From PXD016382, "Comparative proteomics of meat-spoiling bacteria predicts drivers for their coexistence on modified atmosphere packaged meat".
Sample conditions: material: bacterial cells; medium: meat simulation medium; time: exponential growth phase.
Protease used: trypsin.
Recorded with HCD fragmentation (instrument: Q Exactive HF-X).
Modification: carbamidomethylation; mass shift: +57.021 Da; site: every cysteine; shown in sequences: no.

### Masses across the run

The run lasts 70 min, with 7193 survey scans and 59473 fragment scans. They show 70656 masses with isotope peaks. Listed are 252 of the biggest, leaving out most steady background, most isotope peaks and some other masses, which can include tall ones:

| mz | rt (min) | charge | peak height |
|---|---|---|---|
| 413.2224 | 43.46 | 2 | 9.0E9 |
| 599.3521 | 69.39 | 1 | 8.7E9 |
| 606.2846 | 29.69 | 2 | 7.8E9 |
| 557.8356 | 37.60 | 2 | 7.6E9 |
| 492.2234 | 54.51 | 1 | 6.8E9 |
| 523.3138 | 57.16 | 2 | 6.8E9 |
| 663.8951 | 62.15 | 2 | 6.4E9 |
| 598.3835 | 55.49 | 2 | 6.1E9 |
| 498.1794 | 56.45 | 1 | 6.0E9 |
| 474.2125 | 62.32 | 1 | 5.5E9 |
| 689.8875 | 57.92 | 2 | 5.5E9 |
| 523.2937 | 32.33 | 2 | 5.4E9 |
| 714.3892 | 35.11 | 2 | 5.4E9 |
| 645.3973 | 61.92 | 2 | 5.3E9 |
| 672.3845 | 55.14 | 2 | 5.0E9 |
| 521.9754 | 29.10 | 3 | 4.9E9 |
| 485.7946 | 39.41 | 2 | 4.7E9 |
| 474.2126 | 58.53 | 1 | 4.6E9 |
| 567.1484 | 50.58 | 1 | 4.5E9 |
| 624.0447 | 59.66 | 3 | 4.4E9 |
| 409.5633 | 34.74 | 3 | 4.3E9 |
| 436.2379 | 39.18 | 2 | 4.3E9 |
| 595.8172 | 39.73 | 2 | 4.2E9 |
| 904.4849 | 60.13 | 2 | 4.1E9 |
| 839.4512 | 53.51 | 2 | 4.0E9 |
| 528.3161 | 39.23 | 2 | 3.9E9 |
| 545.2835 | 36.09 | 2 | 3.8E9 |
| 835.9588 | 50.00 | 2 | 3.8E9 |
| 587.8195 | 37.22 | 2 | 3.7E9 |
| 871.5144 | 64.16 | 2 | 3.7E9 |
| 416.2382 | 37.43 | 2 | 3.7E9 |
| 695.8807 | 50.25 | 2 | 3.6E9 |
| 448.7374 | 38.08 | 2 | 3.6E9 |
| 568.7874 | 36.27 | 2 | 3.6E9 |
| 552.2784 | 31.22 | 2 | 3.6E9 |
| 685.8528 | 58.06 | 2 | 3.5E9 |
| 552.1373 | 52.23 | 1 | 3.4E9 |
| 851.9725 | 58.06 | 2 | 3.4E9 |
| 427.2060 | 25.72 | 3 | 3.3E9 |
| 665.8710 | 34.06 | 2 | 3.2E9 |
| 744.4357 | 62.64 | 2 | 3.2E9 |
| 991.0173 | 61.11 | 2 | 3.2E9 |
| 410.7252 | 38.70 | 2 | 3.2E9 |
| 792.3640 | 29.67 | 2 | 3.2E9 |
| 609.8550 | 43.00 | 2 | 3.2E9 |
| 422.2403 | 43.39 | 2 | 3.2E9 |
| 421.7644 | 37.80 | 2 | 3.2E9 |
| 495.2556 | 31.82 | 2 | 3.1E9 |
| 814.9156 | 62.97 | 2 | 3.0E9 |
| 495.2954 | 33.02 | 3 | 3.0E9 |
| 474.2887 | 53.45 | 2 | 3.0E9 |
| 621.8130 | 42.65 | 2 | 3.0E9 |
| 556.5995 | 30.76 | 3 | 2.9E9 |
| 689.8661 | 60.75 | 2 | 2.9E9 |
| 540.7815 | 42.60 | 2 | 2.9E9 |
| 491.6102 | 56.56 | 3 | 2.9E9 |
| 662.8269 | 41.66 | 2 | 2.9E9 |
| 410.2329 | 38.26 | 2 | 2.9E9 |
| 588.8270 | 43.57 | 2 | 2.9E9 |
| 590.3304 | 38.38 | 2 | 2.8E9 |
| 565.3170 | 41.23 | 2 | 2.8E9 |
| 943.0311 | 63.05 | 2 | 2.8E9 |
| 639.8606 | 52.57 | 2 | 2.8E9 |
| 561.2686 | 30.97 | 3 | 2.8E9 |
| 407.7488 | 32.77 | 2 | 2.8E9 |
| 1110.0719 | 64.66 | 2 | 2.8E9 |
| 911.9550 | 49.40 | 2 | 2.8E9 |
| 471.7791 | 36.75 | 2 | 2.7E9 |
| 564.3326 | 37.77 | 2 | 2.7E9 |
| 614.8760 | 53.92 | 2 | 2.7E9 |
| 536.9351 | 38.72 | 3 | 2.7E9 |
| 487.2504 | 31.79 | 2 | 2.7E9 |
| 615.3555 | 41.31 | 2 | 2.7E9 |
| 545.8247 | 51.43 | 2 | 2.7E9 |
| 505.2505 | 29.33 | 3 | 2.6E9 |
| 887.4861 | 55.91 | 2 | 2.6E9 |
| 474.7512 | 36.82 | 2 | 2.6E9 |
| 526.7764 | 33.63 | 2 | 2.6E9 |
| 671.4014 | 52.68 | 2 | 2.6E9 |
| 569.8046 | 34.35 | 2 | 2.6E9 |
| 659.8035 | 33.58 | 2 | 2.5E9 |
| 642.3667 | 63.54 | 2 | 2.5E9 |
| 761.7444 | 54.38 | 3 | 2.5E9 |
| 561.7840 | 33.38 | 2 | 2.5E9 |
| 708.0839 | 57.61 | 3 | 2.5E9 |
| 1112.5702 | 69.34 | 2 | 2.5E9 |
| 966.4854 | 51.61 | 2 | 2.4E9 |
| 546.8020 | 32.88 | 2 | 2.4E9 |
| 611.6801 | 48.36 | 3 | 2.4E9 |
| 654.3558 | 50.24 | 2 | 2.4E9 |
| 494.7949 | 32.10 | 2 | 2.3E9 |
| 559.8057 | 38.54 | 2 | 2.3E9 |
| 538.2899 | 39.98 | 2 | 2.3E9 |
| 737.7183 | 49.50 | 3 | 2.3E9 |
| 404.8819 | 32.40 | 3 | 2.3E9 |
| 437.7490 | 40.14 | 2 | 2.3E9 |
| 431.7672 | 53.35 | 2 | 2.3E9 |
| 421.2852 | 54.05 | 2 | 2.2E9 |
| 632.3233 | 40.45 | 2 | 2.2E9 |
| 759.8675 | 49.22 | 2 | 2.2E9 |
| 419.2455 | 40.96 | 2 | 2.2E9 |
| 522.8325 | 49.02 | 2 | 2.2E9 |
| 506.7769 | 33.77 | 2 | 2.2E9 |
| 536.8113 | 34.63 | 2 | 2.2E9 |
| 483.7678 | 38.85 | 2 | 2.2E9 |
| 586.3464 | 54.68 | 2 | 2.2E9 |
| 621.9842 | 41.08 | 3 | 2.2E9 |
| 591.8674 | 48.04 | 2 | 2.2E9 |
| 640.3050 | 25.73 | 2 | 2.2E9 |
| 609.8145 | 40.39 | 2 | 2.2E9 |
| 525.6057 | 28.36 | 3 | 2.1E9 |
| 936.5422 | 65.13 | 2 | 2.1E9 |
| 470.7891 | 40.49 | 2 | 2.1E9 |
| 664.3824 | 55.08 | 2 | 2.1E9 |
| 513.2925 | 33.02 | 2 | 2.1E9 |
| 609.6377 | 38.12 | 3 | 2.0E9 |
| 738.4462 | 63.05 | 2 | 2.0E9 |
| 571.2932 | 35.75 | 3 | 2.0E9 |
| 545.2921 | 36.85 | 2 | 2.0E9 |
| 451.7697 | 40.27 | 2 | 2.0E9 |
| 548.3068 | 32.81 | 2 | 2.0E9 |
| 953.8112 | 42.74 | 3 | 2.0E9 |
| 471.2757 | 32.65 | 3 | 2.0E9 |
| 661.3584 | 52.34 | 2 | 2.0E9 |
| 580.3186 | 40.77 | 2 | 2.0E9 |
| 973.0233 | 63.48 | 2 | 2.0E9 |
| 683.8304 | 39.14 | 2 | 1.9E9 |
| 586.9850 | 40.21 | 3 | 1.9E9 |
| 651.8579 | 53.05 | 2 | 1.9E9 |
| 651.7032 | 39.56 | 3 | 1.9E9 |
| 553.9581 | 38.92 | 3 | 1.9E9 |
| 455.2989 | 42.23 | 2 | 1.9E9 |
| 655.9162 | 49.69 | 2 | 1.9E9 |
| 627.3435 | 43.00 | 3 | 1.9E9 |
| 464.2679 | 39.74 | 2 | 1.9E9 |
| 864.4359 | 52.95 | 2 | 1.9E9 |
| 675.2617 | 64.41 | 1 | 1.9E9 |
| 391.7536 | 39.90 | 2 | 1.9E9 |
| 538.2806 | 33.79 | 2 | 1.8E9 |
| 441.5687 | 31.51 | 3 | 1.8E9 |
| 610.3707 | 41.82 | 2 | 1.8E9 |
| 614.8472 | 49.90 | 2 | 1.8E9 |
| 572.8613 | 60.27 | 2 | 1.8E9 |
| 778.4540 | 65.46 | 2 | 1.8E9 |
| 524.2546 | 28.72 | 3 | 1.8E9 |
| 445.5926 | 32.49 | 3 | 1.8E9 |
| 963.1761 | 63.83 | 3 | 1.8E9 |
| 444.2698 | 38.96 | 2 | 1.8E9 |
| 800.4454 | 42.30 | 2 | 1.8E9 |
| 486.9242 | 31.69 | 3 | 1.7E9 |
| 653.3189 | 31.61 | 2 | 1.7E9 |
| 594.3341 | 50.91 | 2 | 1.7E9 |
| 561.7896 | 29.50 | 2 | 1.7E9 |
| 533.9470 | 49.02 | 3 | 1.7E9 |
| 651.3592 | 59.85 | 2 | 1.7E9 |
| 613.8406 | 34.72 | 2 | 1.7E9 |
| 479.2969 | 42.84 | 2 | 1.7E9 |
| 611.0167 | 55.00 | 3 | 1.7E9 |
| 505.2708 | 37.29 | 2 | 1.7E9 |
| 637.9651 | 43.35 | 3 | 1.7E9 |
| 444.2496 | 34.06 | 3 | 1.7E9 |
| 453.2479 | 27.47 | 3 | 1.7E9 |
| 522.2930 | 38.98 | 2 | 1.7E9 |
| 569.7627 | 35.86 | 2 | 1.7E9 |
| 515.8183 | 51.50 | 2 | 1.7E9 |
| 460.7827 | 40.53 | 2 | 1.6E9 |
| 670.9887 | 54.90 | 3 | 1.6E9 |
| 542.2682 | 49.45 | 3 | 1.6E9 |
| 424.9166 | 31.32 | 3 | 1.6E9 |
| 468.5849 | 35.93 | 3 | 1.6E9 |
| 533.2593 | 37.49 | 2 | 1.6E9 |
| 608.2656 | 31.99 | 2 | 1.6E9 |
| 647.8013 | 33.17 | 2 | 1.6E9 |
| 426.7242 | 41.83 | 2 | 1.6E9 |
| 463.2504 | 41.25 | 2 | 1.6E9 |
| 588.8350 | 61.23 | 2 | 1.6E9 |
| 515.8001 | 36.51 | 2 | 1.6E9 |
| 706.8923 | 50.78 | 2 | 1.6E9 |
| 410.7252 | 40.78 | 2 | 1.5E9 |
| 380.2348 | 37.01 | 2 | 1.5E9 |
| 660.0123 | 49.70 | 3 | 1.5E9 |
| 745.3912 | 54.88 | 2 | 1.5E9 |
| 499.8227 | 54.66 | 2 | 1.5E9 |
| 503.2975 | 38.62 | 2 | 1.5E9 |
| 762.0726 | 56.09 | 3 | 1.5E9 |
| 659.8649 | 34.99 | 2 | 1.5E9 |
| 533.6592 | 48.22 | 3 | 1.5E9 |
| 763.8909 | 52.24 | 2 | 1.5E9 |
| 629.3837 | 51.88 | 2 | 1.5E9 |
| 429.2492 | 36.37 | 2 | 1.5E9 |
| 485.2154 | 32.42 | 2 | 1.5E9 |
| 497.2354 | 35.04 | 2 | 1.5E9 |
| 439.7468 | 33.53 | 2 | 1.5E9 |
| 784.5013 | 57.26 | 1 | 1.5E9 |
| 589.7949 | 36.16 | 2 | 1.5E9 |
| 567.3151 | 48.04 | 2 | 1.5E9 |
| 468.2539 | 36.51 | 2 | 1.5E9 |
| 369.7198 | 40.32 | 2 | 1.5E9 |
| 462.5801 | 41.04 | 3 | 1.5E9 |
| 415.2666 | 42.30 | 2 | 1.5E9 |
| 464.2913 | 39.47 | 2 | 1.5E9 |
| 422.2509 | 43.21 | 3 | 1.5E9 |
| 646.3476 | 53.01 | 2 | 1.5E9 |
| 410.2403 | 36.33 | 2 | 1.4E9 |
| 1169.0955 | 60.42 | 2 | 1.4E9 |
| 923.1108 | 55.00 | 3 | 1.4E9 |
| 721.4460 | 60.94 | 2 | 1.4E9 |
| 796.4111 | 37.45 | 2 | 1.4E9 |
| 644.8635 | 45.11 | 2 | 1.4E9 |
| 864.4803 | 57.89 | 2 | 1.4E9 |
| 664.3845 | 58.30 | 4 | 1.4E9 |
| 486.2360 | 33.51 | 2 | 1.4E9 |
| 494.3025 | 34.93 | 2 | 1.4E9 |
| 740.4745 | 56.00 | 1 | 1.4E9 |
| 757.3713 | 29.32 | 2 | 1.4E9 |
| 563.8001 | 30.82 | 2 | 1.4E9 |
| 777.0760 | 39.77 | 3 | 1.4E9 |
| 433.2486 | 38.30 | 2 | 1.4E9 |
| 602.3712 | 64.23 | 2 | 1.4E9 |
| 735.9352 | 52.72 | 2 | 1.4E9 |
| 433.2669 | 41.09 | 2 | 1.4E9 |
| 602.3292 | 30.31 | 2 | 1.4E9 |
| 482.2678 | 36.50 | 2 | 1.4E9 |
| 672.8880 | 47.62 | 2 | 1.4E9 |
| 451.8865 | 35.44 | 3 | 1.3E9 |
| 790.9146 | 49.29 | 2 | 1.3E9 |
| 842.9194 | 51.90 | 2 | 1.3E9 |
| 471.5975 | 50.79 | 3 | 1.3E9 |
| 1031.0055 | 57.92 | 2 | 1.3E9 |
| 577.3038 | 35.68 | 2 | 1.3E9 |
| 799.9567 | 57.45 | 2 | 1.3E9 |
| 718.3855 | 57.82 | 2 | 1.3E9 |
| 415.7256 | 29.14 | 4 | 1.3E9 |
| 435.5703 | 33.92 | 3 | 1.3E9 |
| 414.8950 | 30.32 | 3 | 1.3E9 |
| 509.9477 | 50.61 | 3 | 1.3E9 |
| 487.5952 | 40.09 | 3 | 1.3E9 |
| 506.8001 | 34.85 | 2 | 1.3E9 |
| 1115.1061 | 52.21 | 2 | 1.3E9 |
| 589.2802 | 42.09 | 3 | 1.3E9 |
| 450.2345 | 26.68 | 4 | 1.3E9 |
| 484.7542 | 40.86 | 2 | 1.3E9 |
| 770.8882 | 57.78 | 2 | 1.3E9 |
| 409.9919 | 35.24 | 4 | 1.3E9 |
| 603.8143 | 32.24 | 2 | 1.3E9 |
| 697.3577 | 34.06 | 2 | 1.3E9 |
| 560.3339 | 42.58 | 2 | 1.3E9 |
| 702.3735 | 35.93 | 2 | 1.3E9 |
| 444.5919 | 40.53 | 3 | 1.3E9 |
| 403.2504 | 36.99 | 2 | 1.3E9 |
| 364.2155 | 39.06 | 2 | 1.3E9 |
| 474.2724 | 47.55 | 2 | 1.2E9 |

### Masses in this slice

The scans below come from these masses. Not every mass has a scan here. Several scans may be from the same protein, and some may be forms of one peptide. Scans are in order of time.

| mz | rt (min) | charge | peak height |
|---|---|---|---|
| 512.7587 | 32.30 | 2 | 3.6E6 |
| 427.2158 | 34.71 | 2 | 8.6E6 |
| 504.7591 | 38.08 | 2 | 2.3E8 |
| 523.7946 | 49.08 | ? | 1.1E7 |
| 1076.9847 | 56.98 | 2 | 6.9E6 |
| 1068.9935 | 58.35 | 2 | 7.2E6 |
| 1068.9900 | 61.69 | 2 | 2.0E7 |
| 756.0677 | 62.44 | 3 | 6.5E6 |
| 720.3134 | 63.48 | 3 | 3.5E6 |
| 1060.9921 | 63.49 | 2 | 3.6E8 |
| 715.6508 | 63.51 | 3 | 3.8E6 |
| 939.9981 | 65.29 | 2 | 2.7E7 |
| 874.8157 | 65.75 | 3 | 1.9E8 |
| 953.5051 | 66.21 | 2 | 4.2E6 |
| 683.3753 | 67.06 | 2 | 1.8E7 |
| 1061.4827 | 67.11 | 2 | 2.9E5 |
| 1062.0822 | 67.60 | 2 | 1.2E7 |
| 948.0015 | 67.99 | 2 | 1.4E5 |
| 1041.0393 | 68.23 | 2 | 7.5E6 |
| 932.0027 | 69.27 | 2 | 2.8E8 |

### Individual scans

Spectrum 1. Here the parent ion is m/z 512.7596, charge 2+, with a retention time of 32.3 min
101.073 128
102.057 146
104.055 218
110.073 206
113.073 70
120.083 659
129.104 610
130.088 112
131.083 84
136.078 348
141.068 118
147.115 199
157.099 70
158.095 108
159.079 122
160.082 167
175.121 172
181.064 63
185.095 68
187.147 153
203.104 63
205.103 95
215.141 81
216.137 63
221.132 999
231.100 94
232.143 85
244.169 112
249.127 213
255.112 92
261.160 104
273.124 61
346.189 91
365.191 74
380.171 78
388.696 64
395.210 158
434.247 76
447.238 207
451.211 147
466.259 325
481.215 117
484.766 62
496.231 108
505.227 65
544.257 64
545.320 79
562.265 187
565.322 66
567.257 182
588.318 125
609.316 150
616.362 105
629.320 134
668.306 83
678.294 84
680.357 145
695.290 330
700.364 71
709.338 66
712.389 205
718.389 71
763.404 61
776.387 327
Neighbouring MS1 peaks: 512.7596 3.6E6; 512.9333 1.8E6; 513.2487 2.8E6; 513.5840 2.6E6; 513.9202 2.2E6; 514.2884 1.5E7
Best match: GTNAALMM[Oxidation]AK with an M+1 precursor
Conf.: 0.85
Close rivals: TFFTM[Oxidation]HPK [0.10]
The fragments do not clearly separate these candidates.
From: Glycerol dehydrogenase (gldA, A0A2R8A444)
Labelled peaks (best match):
147.12: y1
365.19: y3
496.23: y4
609.32: y5
680.36: y6
159.08: b2
273.12: b3
129.10: y1-H2O
130.09: y1-NH3
545.32: y5-CH4SO
616.36: y6-CH4SO
141.07: b2-H2O
255.11: b3-H2O
131.08: a2
104.06: imm. M

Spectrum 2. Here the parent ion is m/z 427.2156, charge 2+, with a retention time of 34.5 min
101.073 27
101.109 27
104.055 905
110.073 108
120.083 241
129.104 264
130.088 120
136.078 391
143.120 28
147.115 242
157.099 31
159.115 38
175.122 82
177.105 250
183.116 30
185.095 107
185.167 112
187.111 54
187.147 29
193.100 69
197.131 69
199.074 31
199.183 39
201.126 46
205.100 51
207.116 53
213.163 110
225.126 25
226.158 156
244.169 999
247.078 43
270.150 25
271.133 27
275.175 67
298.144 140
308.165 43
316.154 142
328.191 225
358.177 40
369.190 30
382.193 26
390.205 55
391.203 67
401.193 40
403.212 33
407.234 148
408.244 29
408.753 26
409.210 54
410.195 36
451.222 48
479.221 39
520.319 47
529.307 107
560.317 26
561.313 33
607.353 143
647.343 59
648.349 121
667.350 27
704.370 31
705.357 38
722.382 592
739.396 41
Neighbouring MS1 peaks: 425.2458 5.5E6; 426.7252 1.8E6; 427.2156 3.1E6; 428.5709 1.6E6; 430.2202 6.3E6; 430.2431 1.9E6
Best match: MN[Deamidated]SLYPK
Conf.: 0.99
Close rivals: n/a
From: DNA starvation/stationary phase protection protein (CKN69_08575, A0A7Z8CY19)
Labelled peaks:
147.12: y1
244.17: y2
407.23: y3
520.32: y4
607.35: y5
722.38: y6
247.08: b2
129.10: y1-H2O
130.09: y1-NH3
226.16: y2-H2O
390.21: y3-NH3
704.37: y6-H2O
705.36: y6-NH3
183.12: internal SL-H2O
201.13: internal SL
298.14: internal N[Deamidated]SL-H2O
316.15: internal N[Deamidated]SL
479.22: internal N[Deamidated]SLY
101.11: imm. K
104.06: imm. M
136.08: imm. Y

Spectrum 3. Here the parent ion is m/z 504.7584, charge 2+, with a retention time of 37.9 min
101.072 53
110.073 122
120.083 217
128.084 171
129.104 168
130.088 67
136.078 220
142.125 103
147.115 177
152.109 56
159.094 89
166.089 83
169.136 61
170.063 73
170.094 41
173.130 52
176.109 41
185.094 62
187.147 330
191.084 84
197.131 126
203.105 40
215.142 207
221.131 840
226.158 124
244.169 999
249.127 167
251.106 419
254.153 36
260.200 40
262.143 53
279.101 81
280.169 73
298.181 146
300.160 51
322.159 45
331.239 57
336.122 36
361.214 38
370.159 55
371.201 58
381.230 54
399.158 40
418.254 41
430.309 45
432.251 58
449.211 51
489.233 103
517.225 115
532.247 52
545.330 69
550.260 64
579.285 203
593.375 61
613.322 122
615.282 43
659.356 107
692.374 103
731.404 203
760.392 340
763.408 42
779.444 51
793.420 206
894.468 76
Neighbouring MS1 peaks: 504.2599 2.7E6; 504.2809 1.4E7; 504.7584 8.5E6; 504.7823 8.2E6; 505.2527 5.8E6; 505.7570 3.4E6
Best match: TFFTMHPK
Conf.: 0.99
Close rivals: n/a
From: DNA starvation/stationary phase protection protein (CKN69_08575, A0A7Z8CY19)
Labelled peaks:
147.12: y1
244.17: y2
381.23: y3
613.32: y5
760.39: y6
249.13: b2
129.10: y1-H2O
130.09: y1-NH3
226.16: y2-H2O
221.13: a2
370.16: internal TMH
110.07: imm. H
120.08: imm. F
Apparently also in the isolation window: LTTLGYDPK, charge 2, m/z 504.28; its peaks: b2 215.14, y5 579.29, y6 692.37, y7 793.42, y8 894.47

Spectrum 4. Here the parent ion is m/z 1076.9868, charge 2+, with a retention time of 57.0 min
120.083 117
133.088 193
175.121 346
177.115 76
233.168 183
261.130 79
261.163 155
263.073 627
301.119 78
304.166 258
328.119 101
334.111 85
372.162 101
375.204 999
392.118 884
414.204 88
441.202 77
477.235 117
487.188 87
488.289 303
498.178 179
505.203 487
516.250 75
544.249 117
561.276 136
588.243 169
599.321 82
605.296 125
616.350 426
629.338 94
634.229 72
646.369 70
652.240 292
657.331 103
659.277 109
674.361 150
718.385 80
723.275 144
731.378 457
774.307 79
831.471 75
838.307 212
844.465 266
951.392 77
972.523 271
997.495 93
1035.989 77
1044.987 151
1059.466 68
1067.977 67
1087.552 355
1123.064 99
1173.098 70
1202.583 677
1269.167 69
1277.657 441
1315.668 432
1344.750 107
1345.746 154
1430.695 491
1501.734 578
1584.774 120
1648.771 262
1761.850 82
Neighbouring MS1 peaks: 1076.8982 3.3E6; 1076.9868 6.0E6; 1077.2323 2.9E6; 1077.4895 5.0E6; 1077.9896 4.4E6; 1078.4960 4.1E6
Best match: M[Oxidation]DELM[Oxidation]ADLDDQLDQIAER
Conf.: 0.99
Close rivals: n/a
From: DNA starvation/stationary phase protection protein (CKN69_08575, A0A7Z8CY19)
Labelled peaks:
175.12: y1
304.17: y2
375.20: y3
488.29: y4
616.35: y5
731.38: y6
844.47: y7
972.52: y8
1087.55: y9
1202.58: y10
1315.67: y11
1430.70: y12
1501.73: y13
1648.77: y14
1761.85: y15
263.07: b2
392.12: b3
505.20: b4
652.24: b5
723.28: b6
838.31: b7
951.39: b8
599.32: y5-NH3
1584.77: y14-CH4SO
328.12: b3-CH4SO
441.20: b4-CH4SO
487.19: b4-H2O
588.24: b5-CH4SO
634.23: b5-H2O
659.28: b6-CH4SO
774.31: b7-CH4SO
1044.99: precursor-CH4SO²⁺
1067.98: precursor-H2O²⁺
261.13: internal LM[Oxidation]
334.11: internal M[Oxidation]AD

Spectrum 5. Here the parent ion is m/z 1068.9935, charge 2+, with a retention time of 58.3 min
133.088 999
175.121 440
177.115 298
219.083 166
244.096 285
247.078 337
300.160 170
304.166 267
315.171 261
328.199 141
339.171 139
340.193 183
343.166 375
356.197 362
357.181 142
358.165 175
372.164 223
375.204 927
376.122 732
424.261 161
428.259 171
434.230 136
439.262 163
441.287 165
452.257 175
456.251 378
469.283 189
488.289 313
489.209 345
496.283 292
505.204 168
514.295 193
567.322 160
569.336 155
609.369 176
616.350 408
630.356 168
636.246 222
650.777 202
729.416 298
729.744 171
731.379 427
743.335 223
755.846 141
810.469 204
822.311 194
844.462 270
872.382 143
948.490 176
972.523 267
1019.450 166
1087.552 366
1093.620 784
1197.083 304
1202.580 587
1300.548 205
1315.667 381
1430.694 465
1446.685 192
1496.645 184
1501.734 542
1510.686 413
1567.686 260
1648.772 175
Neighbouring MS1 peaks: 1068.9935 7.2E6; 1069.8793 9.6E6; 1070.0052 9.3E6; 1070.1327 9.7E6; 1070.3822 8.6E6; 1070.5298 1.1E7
Against scan 4, this peptide measures about 15.99 Da lighter. Shared peaks include scan 4's y7, y8, y9, y10, y11, y12, y13 and y14. Moved by the same mass: that scan's b3 to 376.12, b4 to 489.21, b5 to 636.25, b7 to 822.31.
Best match: MDELM[Oxidation]ADLDDQLDQIAER
Conf.: 0.99
Close rivals: n/a
From: DNA starvation/stationary phase protection protein (CKN69_08575, A0A7Z8CY19)
Labelled peaks:
175.12: y1
304.17: y2
375.20: y3
488.29: y4
616.35: y5
731.38: y6
844.46: y7
972.52: y8
1087.55: y9
1202.58: y10
1315.67: y11
1430.69: y12
1501.73: y13
1648.77: y14
247.08: b2
376.12: b3
489.21: b4
636.25: b5
822.31: b7
219.08: a2
244.10: internal DQ
300.16: internal ADL
357.18: internal DQL
358.17: internal DEL
505.20: internal DELM[Oxidation]

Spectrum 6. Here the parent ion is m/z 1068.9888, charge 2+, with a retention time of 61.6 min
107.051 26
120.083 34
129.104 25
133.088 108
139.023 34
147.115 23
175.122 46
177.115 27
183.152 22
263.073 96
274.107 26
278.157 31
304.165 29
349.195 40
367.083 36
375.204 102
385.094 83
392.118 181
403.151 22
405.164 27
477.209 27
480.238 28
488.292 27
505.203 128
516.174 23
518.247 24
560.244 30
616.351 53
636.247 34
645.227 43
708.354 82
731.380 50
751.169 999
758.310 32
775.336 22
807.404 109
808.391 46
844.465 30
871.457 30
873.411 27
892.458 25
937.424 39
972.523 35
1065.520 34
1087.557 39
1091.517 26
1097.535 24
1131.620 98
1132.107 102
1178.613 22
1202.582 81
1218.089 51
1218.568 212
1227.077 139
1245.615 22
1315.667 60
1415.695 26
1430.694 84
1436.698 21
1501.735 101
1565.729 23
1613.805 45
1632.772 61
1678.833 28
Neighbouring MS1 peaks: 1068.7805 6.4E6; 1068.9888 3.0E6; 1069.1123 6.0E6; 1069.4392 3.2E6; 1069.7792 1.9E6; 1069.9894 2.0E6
The same precursor as scan 5, but 3 min later. A modification may sit on another residue here, which would move the fragments between the two sites. The peaks in common include that scan's y6, y7, y8, y9, y10, y11, y12 and y13.
Best match: M[Oxidation]DELMADLDDQLDQIAER
Conf.: 0.99
Close rivals: n/a
From: DNA starvation/stationary phase protection protein (CKN69_08575, A0A7Z8CY19)
Labelled peaks:
175.12: y1
304.17: y2
375.20: y3
488.29: y4
616.35: y5
731.38: y6
844.47: y7
972.52: y8
1087.56: y9
1202.58: y10
1315.67: y11
1430.69: y12
1501.74: y13
1632.77: y14
263.07: b2
392.12: b3
505.20: b4
636.25: b5
758.31: b7-CH4SO
477.21: a4

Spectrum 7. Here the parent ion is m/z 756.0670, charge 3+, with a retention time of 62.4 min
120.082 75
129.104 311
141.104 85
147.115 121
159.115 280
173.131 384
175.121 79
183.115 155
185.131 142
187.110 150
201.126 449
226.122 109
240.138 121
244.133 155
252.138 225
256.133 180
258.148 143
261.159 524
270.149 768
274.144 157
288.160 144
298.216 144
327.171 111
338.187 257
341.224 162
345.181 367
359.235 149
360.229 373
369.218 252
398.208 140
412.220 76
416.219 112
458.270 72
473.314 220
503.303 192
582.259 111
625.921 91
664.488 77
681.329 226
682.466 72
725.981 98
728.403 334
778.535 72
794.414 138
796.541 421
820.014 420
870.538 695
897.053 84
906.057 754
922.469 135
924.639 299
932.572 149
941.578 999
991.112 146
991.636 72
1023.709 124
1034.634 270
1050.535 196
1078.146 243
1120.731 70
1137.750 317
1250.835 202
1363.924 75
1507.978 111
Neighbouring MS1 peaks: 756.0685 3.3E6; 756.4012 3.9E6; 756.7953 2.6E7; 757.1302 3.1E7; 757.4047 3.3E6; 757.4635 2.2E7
Best match: GKFGIPM[Oxidation]ENLIQQLVEDYR
Conf.: 0.90
Close rivals: n/a
From: DNA starvation/stationary phase protection protein (CKN69_08575, A0A7Z8CY19)
Labelled peaks:
175.12: y1
338.19: y2
582.26: y4
681.33: y5
794.41: y6
922.47: y7
1050.54: y8
503.30: b5
120.08: imm. F
Apparently also in the isolation window: ISSVAATMGSLLNVKPIIIVNK, charge 3, m/z 756.80; its peaks: y1 147.12, b2 201.13, y2 261.16, b3 288.16, y3 360.23, y4 473.31, y7 796.54, y8 924.64, y9 1023.71, y10 1137.75, y11 1250.84, y12 1363.92, y14 1507.98

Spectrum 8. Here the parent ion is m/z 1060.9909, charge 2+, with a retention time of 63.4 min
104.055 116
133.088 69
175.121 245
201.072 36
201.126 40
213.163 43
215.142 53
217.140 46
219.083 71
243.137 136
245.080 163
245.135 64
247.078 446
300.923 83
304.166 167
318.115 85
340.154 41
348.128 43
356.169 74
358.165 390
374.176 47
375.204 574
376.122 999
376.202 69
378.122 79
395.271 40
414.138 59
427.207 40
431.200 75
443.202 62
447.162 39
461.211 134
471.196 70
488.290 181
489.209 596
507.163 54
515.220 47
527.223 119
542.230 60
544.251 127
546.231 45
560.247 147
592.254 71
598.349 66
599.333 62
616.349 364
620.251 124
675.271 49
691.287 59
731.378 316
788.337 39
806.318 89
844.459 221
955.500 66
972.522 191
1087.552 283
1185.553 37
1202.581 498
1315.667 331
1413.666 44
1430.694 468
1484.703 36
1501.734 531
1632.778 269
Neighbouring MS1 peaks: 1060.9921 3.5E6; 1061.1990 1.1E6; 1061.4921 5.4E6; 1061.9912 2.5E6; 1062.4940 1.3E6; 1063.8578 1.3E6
Relative to scan 6, the neutral mass is about 16.00 Da lighter. The peaks in common include scan 6's y7, y8, y9, y10, y11, y12, y13 and y14. Shifted by that mass: scan 6's b2 to 247.08, b3 to 376.12, b4 to 489.21, b5 to 620.25.
Best match: MDELMADLDDQLDQIAER
Conf.: 0.99
Close rivals: n/a
From: DNA starvation/stationary phase protection protein (CKN69_08575, A0A7Z8CY19)
Labelled peaks:
175.12: y1
304.17: y2
375.20: y3
488.29: y4
616.35: y5
731.38: y6
844.46: y7
972.52: y8
1087.55: y9
1202.58: y10
1315.67: y11
1430.69: y12
1501.73: y13
1632.78: y14
247.08: b2
376.12: b3
489.21: b4
620.25: b5
691.29: b6
806.32: b7
955.50: y8-NH3
1185.55: y10-NH3
1413.67: y12-NH3
1484.70: y13-NH3
471.20: b4-H2O
219.08: a2
348.13: a3
461.21: a4
592.25: a5
215.14: internal EL-CO
217.14: internal LM-CO
243.14: internal EL
245.08: internal DE
245.14: internal LM
318.12: internal MAD
340.15: internal DEL-H2O
356.17: internal ELM-H2O
358.17: internal DEL
374.18: internal ELM
431.20: internal LMAD
104.06: imm. M

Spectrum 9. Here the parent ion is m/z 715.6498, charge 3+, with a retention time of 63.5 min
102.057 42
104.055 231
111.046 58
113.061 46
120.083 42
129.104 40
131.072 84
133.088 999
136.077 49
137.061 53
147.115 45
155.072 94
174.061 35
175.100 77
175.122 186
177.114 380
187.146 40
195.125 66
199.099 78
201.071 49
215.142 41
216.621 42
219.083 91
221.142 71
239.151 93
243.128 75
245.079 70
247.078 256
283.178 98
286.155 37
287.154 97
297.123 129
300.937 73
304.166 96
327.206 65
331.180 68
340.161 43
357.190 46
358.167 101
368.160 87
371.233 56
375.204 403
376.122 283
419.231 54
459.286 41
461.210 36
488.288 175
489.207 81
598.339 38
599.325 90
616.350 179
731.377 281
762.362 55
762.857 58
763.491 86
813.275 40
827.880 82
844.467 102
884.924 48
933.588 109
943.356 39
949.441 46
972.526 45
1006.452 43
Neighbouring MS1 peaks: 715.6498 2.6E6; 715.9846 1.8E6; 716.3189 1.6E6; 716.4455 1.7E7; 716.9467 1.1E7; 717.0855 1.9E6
Against scan 8, this peptide measures about 23.96 Da heavier. The peaks in common include scan 8's y1, y2, y3, y4, y5, y6, y7 and y8.
Best match: MDELMADLDDQLDQIAER + an aluminium ion in place of three protons (+23.958 Da) (site open)
Conf.: 0.90
Close rivals: n/a
From: DNA starvation/stationary phase protection protein (CKN69_08575, A0A7Z8CY19)
Labelled peaks:
175.12: y1
304.17: y2
375.20: y3
488.29: y4
616.35: y5
731.38: y6
844.47: y7
972.53: y8
247.08: b2
376.12: b3
489.21: b4
286.16: y2-H2O
357.19: y3-H2O
598.34: y5-H2O
599.33: y5-NH3
219.08: a2
461.21: a4
358.17: internal DEL
102.06: imm. E
104.06: imm. M

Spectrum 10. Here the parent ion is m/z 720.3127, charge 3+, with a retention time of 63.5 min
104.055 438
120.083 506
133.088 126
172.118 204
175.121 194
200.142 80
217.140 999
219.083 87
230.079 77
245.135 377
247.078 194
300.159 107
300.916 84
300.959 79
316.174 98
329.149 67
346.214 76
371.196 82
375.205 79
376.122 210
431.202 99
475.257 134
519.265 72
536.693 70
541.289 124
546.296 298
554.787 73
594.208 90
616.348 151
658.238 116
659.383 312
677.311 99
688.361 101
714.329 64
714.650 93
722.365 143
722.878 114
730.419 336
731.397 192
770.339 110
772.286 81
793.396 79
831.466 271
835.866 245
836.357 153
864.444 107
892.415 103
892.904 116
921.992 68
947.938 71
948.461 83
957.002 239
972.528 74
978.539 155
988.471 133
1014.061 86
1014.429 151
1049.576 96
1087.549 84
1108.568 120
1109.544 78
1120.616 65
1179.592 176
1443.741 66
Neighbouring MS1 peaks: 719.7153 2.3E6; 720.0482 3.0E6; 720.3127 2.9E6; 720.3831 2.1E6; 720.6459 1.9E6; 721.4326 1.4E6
Relative to scan 8, the neutral mass is about 37.95 Da heavier. Recurring here: scan 8's b2, b3, y1, y3, y5, y8 and y9.
Best match: MDELMADLDDQLDQIAER and a calcium ion in place of two protons (+37.947 Da), position not fixed by the fragments
Conf.: 0.90
Close rivals: n/a
From: DNA starvation/stationary phase protection protein (CKN69_08575, A0A7Z8CY19)
Labelled peaks:
175.12: y1
375.21: y3
616.35: y5
972.53: y8
1087.55: y9
677.31: y11²⁺
770.34: y13²⁺
835.87: y14²⁺
892.42: y15²⁺
1014.43: y17²⁺
247.08: b2
376.12: b3
947.94: y16-H2O²⁺
219.08: a2
300.16: internal ADL
316.17: internal LMA
431.20: internal LMAD
104.06: imm. M

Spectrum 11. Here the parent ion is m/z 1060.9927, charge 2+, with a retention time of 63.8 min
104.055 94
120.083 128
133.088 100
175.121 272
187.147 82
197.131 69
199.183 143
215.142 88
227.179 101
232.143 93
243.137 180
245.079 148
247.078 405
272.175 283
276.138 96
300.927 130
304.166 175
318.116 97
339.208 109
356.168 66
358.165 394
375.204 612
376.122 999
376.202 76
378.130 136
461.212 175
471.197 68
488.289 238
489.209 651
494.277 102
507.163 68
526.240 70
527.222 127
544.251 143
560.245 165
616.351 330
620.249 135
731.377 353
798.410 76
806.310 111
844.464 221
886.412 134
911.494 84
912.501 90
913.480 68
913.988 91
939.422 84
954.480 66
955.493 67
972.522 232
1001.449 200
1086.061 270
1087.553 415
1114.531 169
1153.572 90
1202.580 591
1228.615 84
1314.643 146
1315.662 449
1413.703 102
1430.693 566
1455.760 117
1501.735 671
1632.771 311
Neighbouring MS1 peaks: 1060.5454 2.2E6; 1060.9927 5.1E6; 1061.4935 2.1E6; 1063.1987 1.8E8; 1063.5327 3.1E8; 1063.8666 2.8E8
Same precursor as scan 8 and at about the same time. The peaks in common include that scan's y7, y8, y9, y10, y11, y12, y13 and y14.
Best match: MDELMADLDDQLDQIAER
Conf.: 0.99
Close rivals: n/a
From: DNA starvation/stationary phase protection protein (CKN69_08575, A0A7Z8CY19)
Labelled peaks:
175.12: y1
304.17: y2
375.20: y3
488.29: y4
616.35: y5
731.38: y6
844.46: y7
972.52: y8
1087.55: y9
1202.58: y10
1315.66: y11
1430.69: y12
1501.74: y13
1632.77: y14
247.08: b2
376.12: b3
489.21: b4
620.25: b5
806.31: b7
955.49: y8-NH3
471.20: b4-H2O
461.21: a4
215.14: internal EL-CO
243.14: internal EL
245.08: internal DE
318.12: internal MAD
358.17: internal DEL
104.06: imm. M

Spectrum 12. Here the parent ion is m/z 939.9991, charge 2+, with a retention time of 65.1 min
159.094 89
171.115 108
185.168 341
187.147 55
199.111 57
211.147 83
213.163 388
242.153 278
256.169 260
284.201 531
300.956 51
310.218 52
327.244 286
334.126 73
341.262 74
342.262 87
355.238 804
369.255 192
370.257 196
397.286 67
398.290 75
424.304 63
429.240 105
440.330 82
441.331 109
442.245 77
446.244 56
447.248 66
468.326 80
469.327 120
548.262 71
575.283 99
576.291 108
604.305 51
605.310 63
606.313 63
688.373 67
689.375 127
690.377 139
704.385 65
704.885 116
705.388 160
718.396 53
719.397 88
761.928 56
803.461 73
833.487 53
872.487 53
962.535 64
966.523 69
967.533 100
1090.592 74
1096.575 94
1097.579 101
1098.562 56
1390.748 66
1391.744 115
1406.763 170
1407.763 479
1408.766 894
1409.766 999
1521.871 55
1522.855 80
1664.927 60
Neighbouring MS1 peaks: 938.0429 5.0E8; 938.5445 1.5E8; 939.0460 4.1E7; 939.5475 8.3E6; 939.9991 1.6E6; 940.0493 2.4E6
Best match: TIWM[Oxidation]LQAFLDKSPLAE
Conf.: 0.90
Close rivals: n/a
From: DNA starvation/stationary phase protection protein (CKN69_08575, A0A7Z8CY19)
Labelled peaks:
429.24: y4
872.49: y8
1090.59: y10
548.26: b4
187.15: a2
159.09: imm. W

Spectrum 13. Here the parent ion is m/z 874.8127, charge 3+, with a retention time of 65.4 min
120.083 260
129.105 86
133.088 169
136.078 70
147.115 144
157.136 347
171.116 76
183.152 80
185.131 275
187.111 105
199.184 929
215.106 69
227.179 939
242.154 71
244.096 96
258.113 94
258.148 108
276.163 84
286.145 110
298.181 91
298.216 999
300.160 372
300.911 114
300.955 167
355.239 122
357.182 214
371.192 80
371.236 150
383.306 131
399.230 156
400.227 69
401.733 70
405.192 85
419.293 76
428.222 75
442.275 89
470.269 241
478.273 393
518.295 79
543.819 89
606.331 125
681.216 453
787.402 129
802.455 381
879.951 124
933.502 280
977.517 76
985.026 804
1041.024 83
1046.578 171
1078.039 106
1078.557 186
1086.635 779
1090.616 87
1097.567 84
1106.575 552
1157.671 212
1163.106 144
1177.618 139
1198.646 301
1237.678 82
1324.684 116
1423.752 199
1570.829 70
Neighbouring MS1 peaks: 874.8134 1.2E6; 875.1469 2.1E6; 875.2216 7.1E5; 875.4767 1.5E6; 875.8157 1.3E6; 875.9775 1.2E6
Best match: LIAIGGEPLSTFGEFLETTKLEEK
Conf.: 0.99
Close rivals: n/a
From: DNA starvation/stationary phase protection protein (CKN69_08575, A0A7Z8CY19)
Labelled peaks:
147.12: y1
276.16: y2
405.19: y3
518.30: y4
977.52: y8
1090.62: y9
1237.68: y10
1423.75: y12
1570.83: y13
879.95: y15²⁺
985.03: y17²⁺
1078.04: y19²⁺
1106.58: y20²⁺
1163.11: y21²⁺
1198.65: y22²⁺
227.18: b2
298.22: b3
129.11: y1-H2O
258.15: y2-H2O
1041.02: y18-NH3²⁺
1097.57: y20-H2O²⁺
199.18: a2
157.14: internal IA-CO
171.12: internal IG
185.13: internal IA
242.15: internal AIG
244.10: internal GGE
298.18: internal PLS
355.24: internal IAIG
357.18: internal IGGE
371.24: internal KLE
399.23: internal PLST
120.08: imm. F

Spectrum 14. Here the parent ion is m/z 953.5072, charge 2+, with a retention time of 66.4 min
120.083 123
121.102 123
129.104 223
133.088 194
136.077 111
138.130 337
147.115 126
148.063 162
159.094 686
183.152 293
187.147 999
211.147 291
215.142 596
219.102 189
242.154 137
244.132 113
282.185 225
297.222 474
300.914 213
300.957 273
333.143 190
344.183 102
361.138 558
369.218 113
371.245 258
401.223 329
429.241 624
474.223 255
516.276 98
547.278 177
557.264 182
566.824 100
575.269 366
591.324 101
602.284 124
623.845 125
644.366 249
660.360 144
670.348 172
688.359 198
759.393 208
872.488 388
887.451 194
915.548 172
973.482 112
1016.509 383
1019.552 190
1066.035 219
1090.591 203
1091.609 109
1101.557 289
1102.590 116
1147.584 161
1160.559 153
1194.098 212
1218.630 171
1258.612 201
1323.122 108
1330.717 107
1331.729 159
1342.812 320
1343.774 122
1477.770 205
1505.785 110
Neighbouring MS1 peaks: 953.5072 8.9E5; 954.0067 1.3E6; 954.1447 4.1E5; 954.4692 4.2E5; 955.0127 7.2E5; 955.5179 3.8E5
Best match: no confident match

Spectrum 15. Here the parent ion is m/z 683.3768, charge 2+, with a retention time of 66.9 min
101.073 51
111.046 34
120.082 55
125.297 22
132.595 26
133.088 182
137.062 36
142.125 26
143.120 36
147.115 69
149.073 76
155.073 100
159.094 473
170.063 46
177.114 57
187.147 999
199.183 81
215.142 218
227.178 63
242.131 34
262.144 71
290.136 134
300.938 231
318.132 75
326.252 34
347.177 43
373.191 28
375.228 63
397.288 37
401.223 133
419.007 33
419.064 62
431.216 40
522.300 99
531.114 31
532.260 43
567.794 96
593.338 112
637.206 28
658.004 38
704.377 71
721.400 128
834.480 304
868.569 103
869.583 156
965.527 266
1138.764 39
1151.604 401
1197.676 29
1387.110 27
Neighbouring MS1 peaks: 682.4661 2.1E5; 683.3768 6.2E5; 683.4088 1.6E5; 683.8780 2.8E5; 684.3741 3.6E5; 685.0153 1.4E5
Best match: TIWMLQAFLDK
Conf.: 0.99
Close rivals: n/a
From: DNA starvation/stationary phase protection protein (CKN69_08575, A0A7Z8CY19)
Labelled peaks:
147.12: y1
262.14: y2
375.23: y3
522.30: y4
593.34: y5
721.40: y6
834.48: y7
965.53: y8
1151.60: y9
215.14: b2
401.22: b3
532.26: b4
704.38: y6-NH3
567.79: y9-NH3²⁺
187.15: a2
290.14: internal WM-CO
318.13: internal WM
347.18: internal QAF
431.22: internal IWM
101.07: imm. Q
120.08: imm. F
159.09: imm. W

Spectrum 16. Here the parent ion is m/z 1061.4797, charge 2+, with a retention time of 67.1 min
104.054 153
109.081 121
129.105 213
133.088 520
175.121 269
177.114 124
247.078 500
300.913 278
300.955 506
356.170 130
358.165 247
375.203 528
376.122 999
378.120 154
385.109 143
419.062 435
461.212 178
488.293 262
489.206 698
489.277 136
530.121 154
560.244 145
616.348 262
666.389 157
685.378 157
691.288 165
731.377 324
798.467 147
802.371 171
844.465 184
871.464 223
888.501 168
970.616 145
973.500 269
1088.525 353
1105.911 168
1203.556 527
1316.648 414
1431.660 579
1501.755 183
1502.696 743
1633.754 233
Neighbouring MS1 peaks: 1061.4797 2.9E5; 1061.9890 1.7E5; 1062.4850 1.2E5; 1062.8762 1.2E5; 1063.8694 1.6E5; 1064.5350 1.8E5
Compared with scan 11, the neutral mass is about 0.97 Da heavier. Shared peaks include that scan's b3, b4, y1, y3, y4, y5, y6 and y7. Shifted by that mass: scan 11's y8 to 973.50, y9 to 1088.53, y10 to 1203.56, y11 to 1316.65, y12 to 1431.66.
Best match: MDELMADLDDQ[Deamidated]LDQIAER
Conf.: 0.99
Close rivals: n/a
From: DNA starvation/stationary phase protection protein (CKN69_08575, A0A7Z8CY19)
Labelled peaks:
175.12: y1
375.20: y3
488.29: y4
616.35: y5
731.38: y6
844.47: y7
973.50: y8
1088.53: y9
1203.56: y10
1316.65: y11
1431.66: y12
1502.70: y13
1633.75: y14
247.08: b2
376.12: b3
489.21: b4
691.29: b6
461.21: a4
358.17: internal DEL
104.05: imm. M

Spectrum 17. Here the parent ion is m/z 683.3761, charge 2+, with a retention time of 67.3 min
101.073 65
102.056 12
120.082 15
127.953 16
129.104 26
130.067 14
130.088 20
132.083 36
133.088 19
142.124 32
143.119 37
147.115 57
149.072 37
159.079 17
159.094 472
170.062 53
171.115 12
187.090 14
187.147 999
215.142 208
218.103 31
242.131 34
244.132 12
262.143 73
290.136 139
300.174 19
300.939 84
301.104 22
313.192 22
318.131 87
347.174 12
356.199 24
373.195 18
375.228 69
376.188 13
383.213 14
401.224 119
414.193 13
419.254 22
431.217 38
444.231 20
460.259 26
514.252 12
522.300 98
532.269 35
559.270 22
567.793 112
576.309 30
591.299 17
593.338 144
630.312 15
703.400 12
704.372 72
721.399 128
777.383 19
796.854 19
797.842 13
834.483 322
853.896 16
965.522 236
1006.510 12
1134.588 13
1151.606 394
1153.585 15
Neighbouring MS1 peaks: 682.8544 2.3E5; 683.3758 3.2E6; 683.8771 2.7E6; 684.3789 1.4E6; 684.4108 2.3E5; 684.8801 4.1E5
Same precursor as scan 15 and at about the same time. Recurring here: that scan's y2, y3, y4, y5, y6, y7, y8 and y9.
Best match: TIWMLQAFLDK
Conf.: 0.99
Close rivals: n/a
From: DNA starvation/stationary phase protection protein (CKN69_08575, A0A7Z8CY19)
Labelled peaks:
147.12: y1
262.14: y2
375.23: y3
522.30: y4
593.34: y5
721.40: y6
834.48: y7
965.52: y8
1151.61: y9
576.31: y9²⁺
215.14: b2
401.22: b3
532.27: b4
129.10: y1-H2O
130.09: y1-NH3
244.13: y2-H2O
704.37: y6-NH3
1134.59: y9-NH3
567.79: y9-NH3²⁺
383.21: b3-H2O
514.25: b4-H2O
187.15: a2
290.14: internal WM-CO
300.17: internal IW
313.19: internal LQA
318.13: internal WM
347.17: internal QAF
373.20: internal MLQ
376.19: internal FLD
431.22: internal IWM
444.23: internal MLQA
460.26: internal LQAF
101.07: imm. Q
120.08: imm. F
159.09: imm. W

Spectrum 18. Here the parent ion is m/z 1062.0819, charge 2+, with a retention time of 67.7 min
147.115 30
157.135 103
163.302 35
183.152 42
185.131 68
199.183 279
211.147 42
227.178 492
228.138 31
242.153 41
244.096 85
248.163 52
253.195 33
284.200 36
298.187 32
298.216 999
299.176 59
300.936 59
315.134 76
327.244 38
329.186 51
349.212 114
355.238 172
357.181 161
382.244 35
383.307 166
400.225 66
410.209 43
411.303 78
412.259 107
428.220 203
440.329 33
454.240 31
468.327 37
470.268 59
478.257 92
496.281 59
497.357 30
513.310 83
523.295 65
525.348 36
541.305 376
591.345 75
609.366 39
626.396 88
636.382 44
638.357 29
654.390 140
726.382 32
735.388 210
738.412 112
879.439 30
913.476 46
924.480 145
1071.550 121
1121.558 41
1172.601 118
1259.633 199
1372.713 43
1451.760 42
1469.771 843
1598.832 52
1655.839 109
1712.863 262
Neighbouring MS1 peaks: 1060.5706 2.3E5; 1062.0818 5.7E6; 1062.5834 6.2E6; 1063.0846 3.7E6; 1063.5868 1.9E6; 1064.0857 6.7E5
Relative to scan 13, the neutral mass is about 499.27 Da lighter. The peaks in common include scan 13's b2, b3 and y1. Shifted by that mass: that scan's y8 to 478.26 (y4 here), y9 to 591.35 (y5 here), y10 to 738.41 (y6 here), y12 to 924.48 (y8 here), y13 to 1071.55 (y9 here).
Best match: LIAIGGEPLSTFGEFLETTK
Conf.: 0.99
Close rivals: n/a
From: DNA starvation/stationary phase protection protein (CKN69_08575, A0A7Z8CY19)
Labelled peaks:
147.12: y1
248.16: y2
349.21: y3
478.26: y4
591.35: y5
738.41: y6
924.48: y8
1071.55: y9
1172.60: y10
1259.63: y11
1372.71: y12
1469.77: y13
735.39: y13²⁺
1655.84: y15
1712.86: y16
913.48: y17²⁺
227.18: b2
298.22: b3
411.30: b4
468.33: b5
525.35: b6
654.39: b7
1451.76: y13-H2O
726.38: y13-H2O²⁺
636.38: b7-H2O
199.18: a2
383.31: a4
440.33: a5
626.40: a7
157.14: internal IA-CO
183.15: internal PL-CO
185.13: internal IA
211.15: internal PL
228.14: internal IGG
242.15: internal AIG
244.10: internal GGE
299.18: internal AIGG
355.24: internal IAIG
357.18: internal IGGE

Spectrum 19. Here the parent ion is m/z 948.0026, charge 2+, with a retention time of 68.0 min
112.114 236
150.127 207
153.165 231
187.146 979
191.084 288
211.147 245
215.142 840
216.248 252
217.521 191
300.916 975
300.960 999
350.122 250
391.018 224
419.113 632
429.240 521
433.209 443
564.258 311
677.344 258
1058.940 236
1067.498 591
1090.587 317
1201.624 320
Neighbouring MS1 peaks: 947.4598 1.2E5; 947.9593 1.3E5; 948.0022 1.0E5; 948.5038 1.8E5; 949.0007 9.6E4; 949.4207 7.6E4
Best match: TIW[Dioxidation]MLQAFLDKSPLAE
Conf.: 0.40
Close rivals: n/a
From: DNA starvation/stationary phase protection protein (CKN69_08575, A0A7Z8CY19), if the peptide is right
Labelled peaks:
429.24: y4
1090.59: y10
215.14: b2
433.21: b3
564.26: b4
677.34: b5
1201.62: y11-NH3
187.15: a2
211.15: internal PL
350.12: internal W[Dioxidation]M

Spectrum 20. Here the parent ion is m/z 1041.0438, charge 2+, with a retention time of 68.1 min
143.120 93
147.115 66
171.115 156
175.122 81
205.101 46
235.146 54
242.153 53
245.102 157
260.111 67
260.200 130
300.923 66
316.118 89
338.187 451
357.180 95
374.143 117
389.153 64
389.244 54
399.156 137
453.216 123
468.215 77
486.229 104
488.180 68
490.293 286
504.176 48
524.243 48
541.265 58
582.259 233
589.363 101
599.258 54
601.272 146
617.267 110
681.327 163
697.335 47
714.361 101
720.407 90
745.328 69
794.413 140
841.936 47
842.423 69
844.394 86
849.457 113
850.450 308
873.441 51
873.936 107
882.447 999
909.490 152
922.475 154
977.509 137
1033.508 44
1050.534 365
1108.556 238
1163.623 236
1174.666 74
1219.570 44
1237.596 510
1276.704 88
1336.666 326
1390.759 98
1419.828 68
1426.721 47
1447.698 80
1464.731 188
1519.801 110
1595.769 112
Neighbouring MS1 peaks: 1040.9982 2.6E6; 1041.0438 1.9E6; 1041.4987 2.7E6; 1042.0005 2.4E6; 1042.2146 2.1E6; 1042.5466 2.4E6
Compared with scan 7, this peptide measures about 185.11 Da lighter. Recurring here: that scan's y1, y2, y4, y5, y6, y7 and y8.
Best match: FGIPM[Oxidation]ENLIQQLVEDYR
Conf.: 0.90
Close rivals: n/a
From: DNA starvation/stationary phase protection protein (CKN69_08575, A0A7Z8CY19)
Labelled peaks:
175.12: y1
338.19: y2
453.22: y3
582.26: y4
681.33: y5
794.41: y6
922.48: y7
1050.53: y8
1163.62: y9
1276.70: y10
1390.76: y11
1519.80: y12
882.45: y14²⁺
205.10: b2
1033.51: y8-NH3
850.45: y14-CH4SO²⁺
873.44: y14-H2O²⁺
873.94: y14-NH3²⁺
357.18: internal ENL
374.14: internal PM[Oxidation]E
601.27: internal PM[Oxidation]ENL
714.36: internal PM[Oxidation]ENLI

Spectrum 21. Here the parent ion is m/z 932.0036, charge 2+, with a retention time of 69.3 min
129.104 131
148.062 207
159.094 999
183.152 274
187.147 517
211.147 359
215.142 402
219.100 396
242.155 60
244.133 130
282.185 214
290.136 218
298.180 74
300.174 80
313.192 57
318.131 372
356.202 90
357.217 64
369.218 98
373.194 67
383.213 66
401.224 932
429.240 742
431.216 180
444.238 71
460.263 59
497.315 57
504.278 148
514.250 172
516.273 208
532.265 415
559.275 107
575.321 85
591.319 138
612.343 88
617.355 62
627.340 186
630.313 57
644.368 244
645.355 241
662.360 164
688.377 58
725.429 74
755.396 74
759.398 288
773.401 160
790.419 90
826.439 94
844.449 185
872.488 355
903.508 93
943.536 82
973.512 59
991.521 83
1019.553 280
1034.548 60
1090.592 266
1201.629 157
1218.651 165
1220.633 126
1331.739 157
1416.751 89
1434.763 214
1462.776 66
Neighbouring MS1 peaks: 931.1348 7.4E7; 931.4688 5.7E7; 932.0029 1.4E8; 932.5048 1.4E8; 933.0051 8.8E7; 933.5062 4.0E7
Against scan 12, this peptide measures about 15.99 Da lighter. The peaks in common include scan 12's y4, y8 and y10. Moved by the same mass: that scan's b4 to 532.27.
Best match: TIWMLQAFLDKSPLAE
Conf.: 0.99
Close rivals: n/a
From: DNA starvation/stationary phase protection protein (CKN69_08575, A0A7Z8CY19)
Labelled peaks:
148.06: y1
219.10: y2
429.24: y4
516.27: y5
644.37: y6
759.40: y7
872.49: y8
1019.55: y9
1090.59: y10
1218.65: y11
1331.74: y12
1462.78: y13
215.14: b2
401.22: b3
532.27: b4
645.36: b5
844.45: b7
991.52: b8
1434.76: b12
383.21: b3-H2O
514.25: b4-H2O
627.34: b5-H2O
755.40: b6-H2O
826.44: b7-H2O
973.51: b8-H2O
1201.63: b10-H2O
1416.75: b12-H2O
187.15: a2
617.36: a5
183.15: internal PL-CO
211.15: internal PL
242.16: internal LQ
244.13: internal DK
282.19: internal PLA
290.14: internal WM-CO
298.18: internal SPL
300.17: internal IW
313.19: internal LQA
318.13: internal WM
357.22: internal LDK
369.22: internal SPLA
373.19: internal MLQ
431.22: internal IWM
460.26: internal LQAF
559.28: internal WMLQ
159.09: imm. W

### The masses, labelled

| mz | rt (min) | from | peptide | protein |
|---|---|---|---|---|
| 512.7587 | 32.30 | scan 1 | GTNAALMM[Oxidation]AK with an M+1 precursor | gldA |
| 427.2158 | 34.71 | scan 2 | MN[Deamidated]SLYPK | DNA starvation/stationary phase protection protein (A0A7Z8CY19) |
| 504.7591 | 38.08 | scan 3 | TFFTMHPK | DNA starvation/stationary phase protection protein (A0A7Z8CY19) |
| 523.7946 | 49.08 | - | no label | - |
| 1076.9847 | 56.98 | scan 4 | M[Oxidation]DELM[Oxidation]ADLDDQLDQIAER | DNA starvation/stationary phase protection protein (A0A7Z8CY19) |
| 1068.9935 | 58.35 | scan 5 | MDELM[Oxidation]ADLDDQLDQIAER | DNA starvation/stationary phase protection protein (A0A7Z8CY19) |
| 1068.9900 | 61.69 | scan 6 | M[Oxidation]DELMADLDDQLDQIAER | DNA starvation/stationary phase protection protein (A0A7Z8CY19) |
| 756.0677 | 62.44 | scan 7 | GKFGIPM[Oxidation]ENLIQQLVEDYR | DNA starvation/stationary phase protection protein (A0A7Z8CY19) |
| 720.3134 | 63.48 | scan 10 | MDELMADLDDQLDQIAER with a calcium ion in place of two protons (+37.947 Da); the site is not settled | DNA starvation/stationary phase protection protein (A0A7Z8CY19) |
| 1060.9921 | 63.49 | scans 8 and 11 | MDELMADLDDQLDQIAER | DNA starvation/stationary phase protection protein (A0A7Z8CY19) |
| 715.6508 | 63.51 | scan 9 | MDELMADLDDQLDQIAER and an aluminium ion in place of three protons (+23.958 Da), position not fixed by the fragments | DNA starvation/stationary phase protection protein (A0A7Z8CY19) |
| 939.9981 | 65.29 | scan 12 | TIWM[Oxidation]LQAFLDKSPLAE | DNA starvation/stationary phase protection protein (A0A7Z8CY19) |
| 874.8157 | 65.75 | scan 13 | LIAIGGEPLSTFGEFLETTKLEEK | DNA starvation/stationary phase protection protein (A0A7Z8CY19) |
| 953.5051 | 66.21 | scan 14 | no label | - |
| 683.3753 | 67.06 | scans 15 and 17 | TIWMLQAFLDK | DNA starvation/stationary phase protection protein (A0A7Z8CY19) |
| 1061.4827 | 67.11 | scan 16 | MDELMADLDDQ[Deamidated]LDQIAER | DNA starvation/stationary phase protection protein (A0A7Z8CY19) |
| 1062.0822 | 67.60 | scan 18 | LIAIGGEPLSTFGEFLETTK | DNA starvation/stationary phase protection protein (A0A7Z8CY19) |
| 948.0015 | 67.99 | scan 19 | TIW[Dioxidation]MLQAFLDKSPLAE (only a guess) | DNA starvation/stationary phase protection protein (A0A7Z8CY19), if the peptide is right |
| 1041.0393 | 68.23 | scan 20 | FGIPM[Oxidation]ENLIQQLVEDYR | DNA starvation/stationary phase protection protein (A0A7Z8CY19) |
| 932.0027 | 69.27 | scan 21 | TIWMLQAFLDKSPLAE | DNA starvation/stationary phase protection protein (A0A7Z8CY19) |

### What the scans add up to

- Scans 2, 3, 4, 5, 6, 7, 8, 9, 10, 11, 12, 13, 15, 16, 17, 18, 20 and 21: 9 peptides of DNA starvation/stationary phase protection protein (CKN69_08575, A0A7Z8CY19). These scans cover residues 1-7, 37-86, 88-106 and 141-156 of its 156 residues. Scan 19 may belong here too.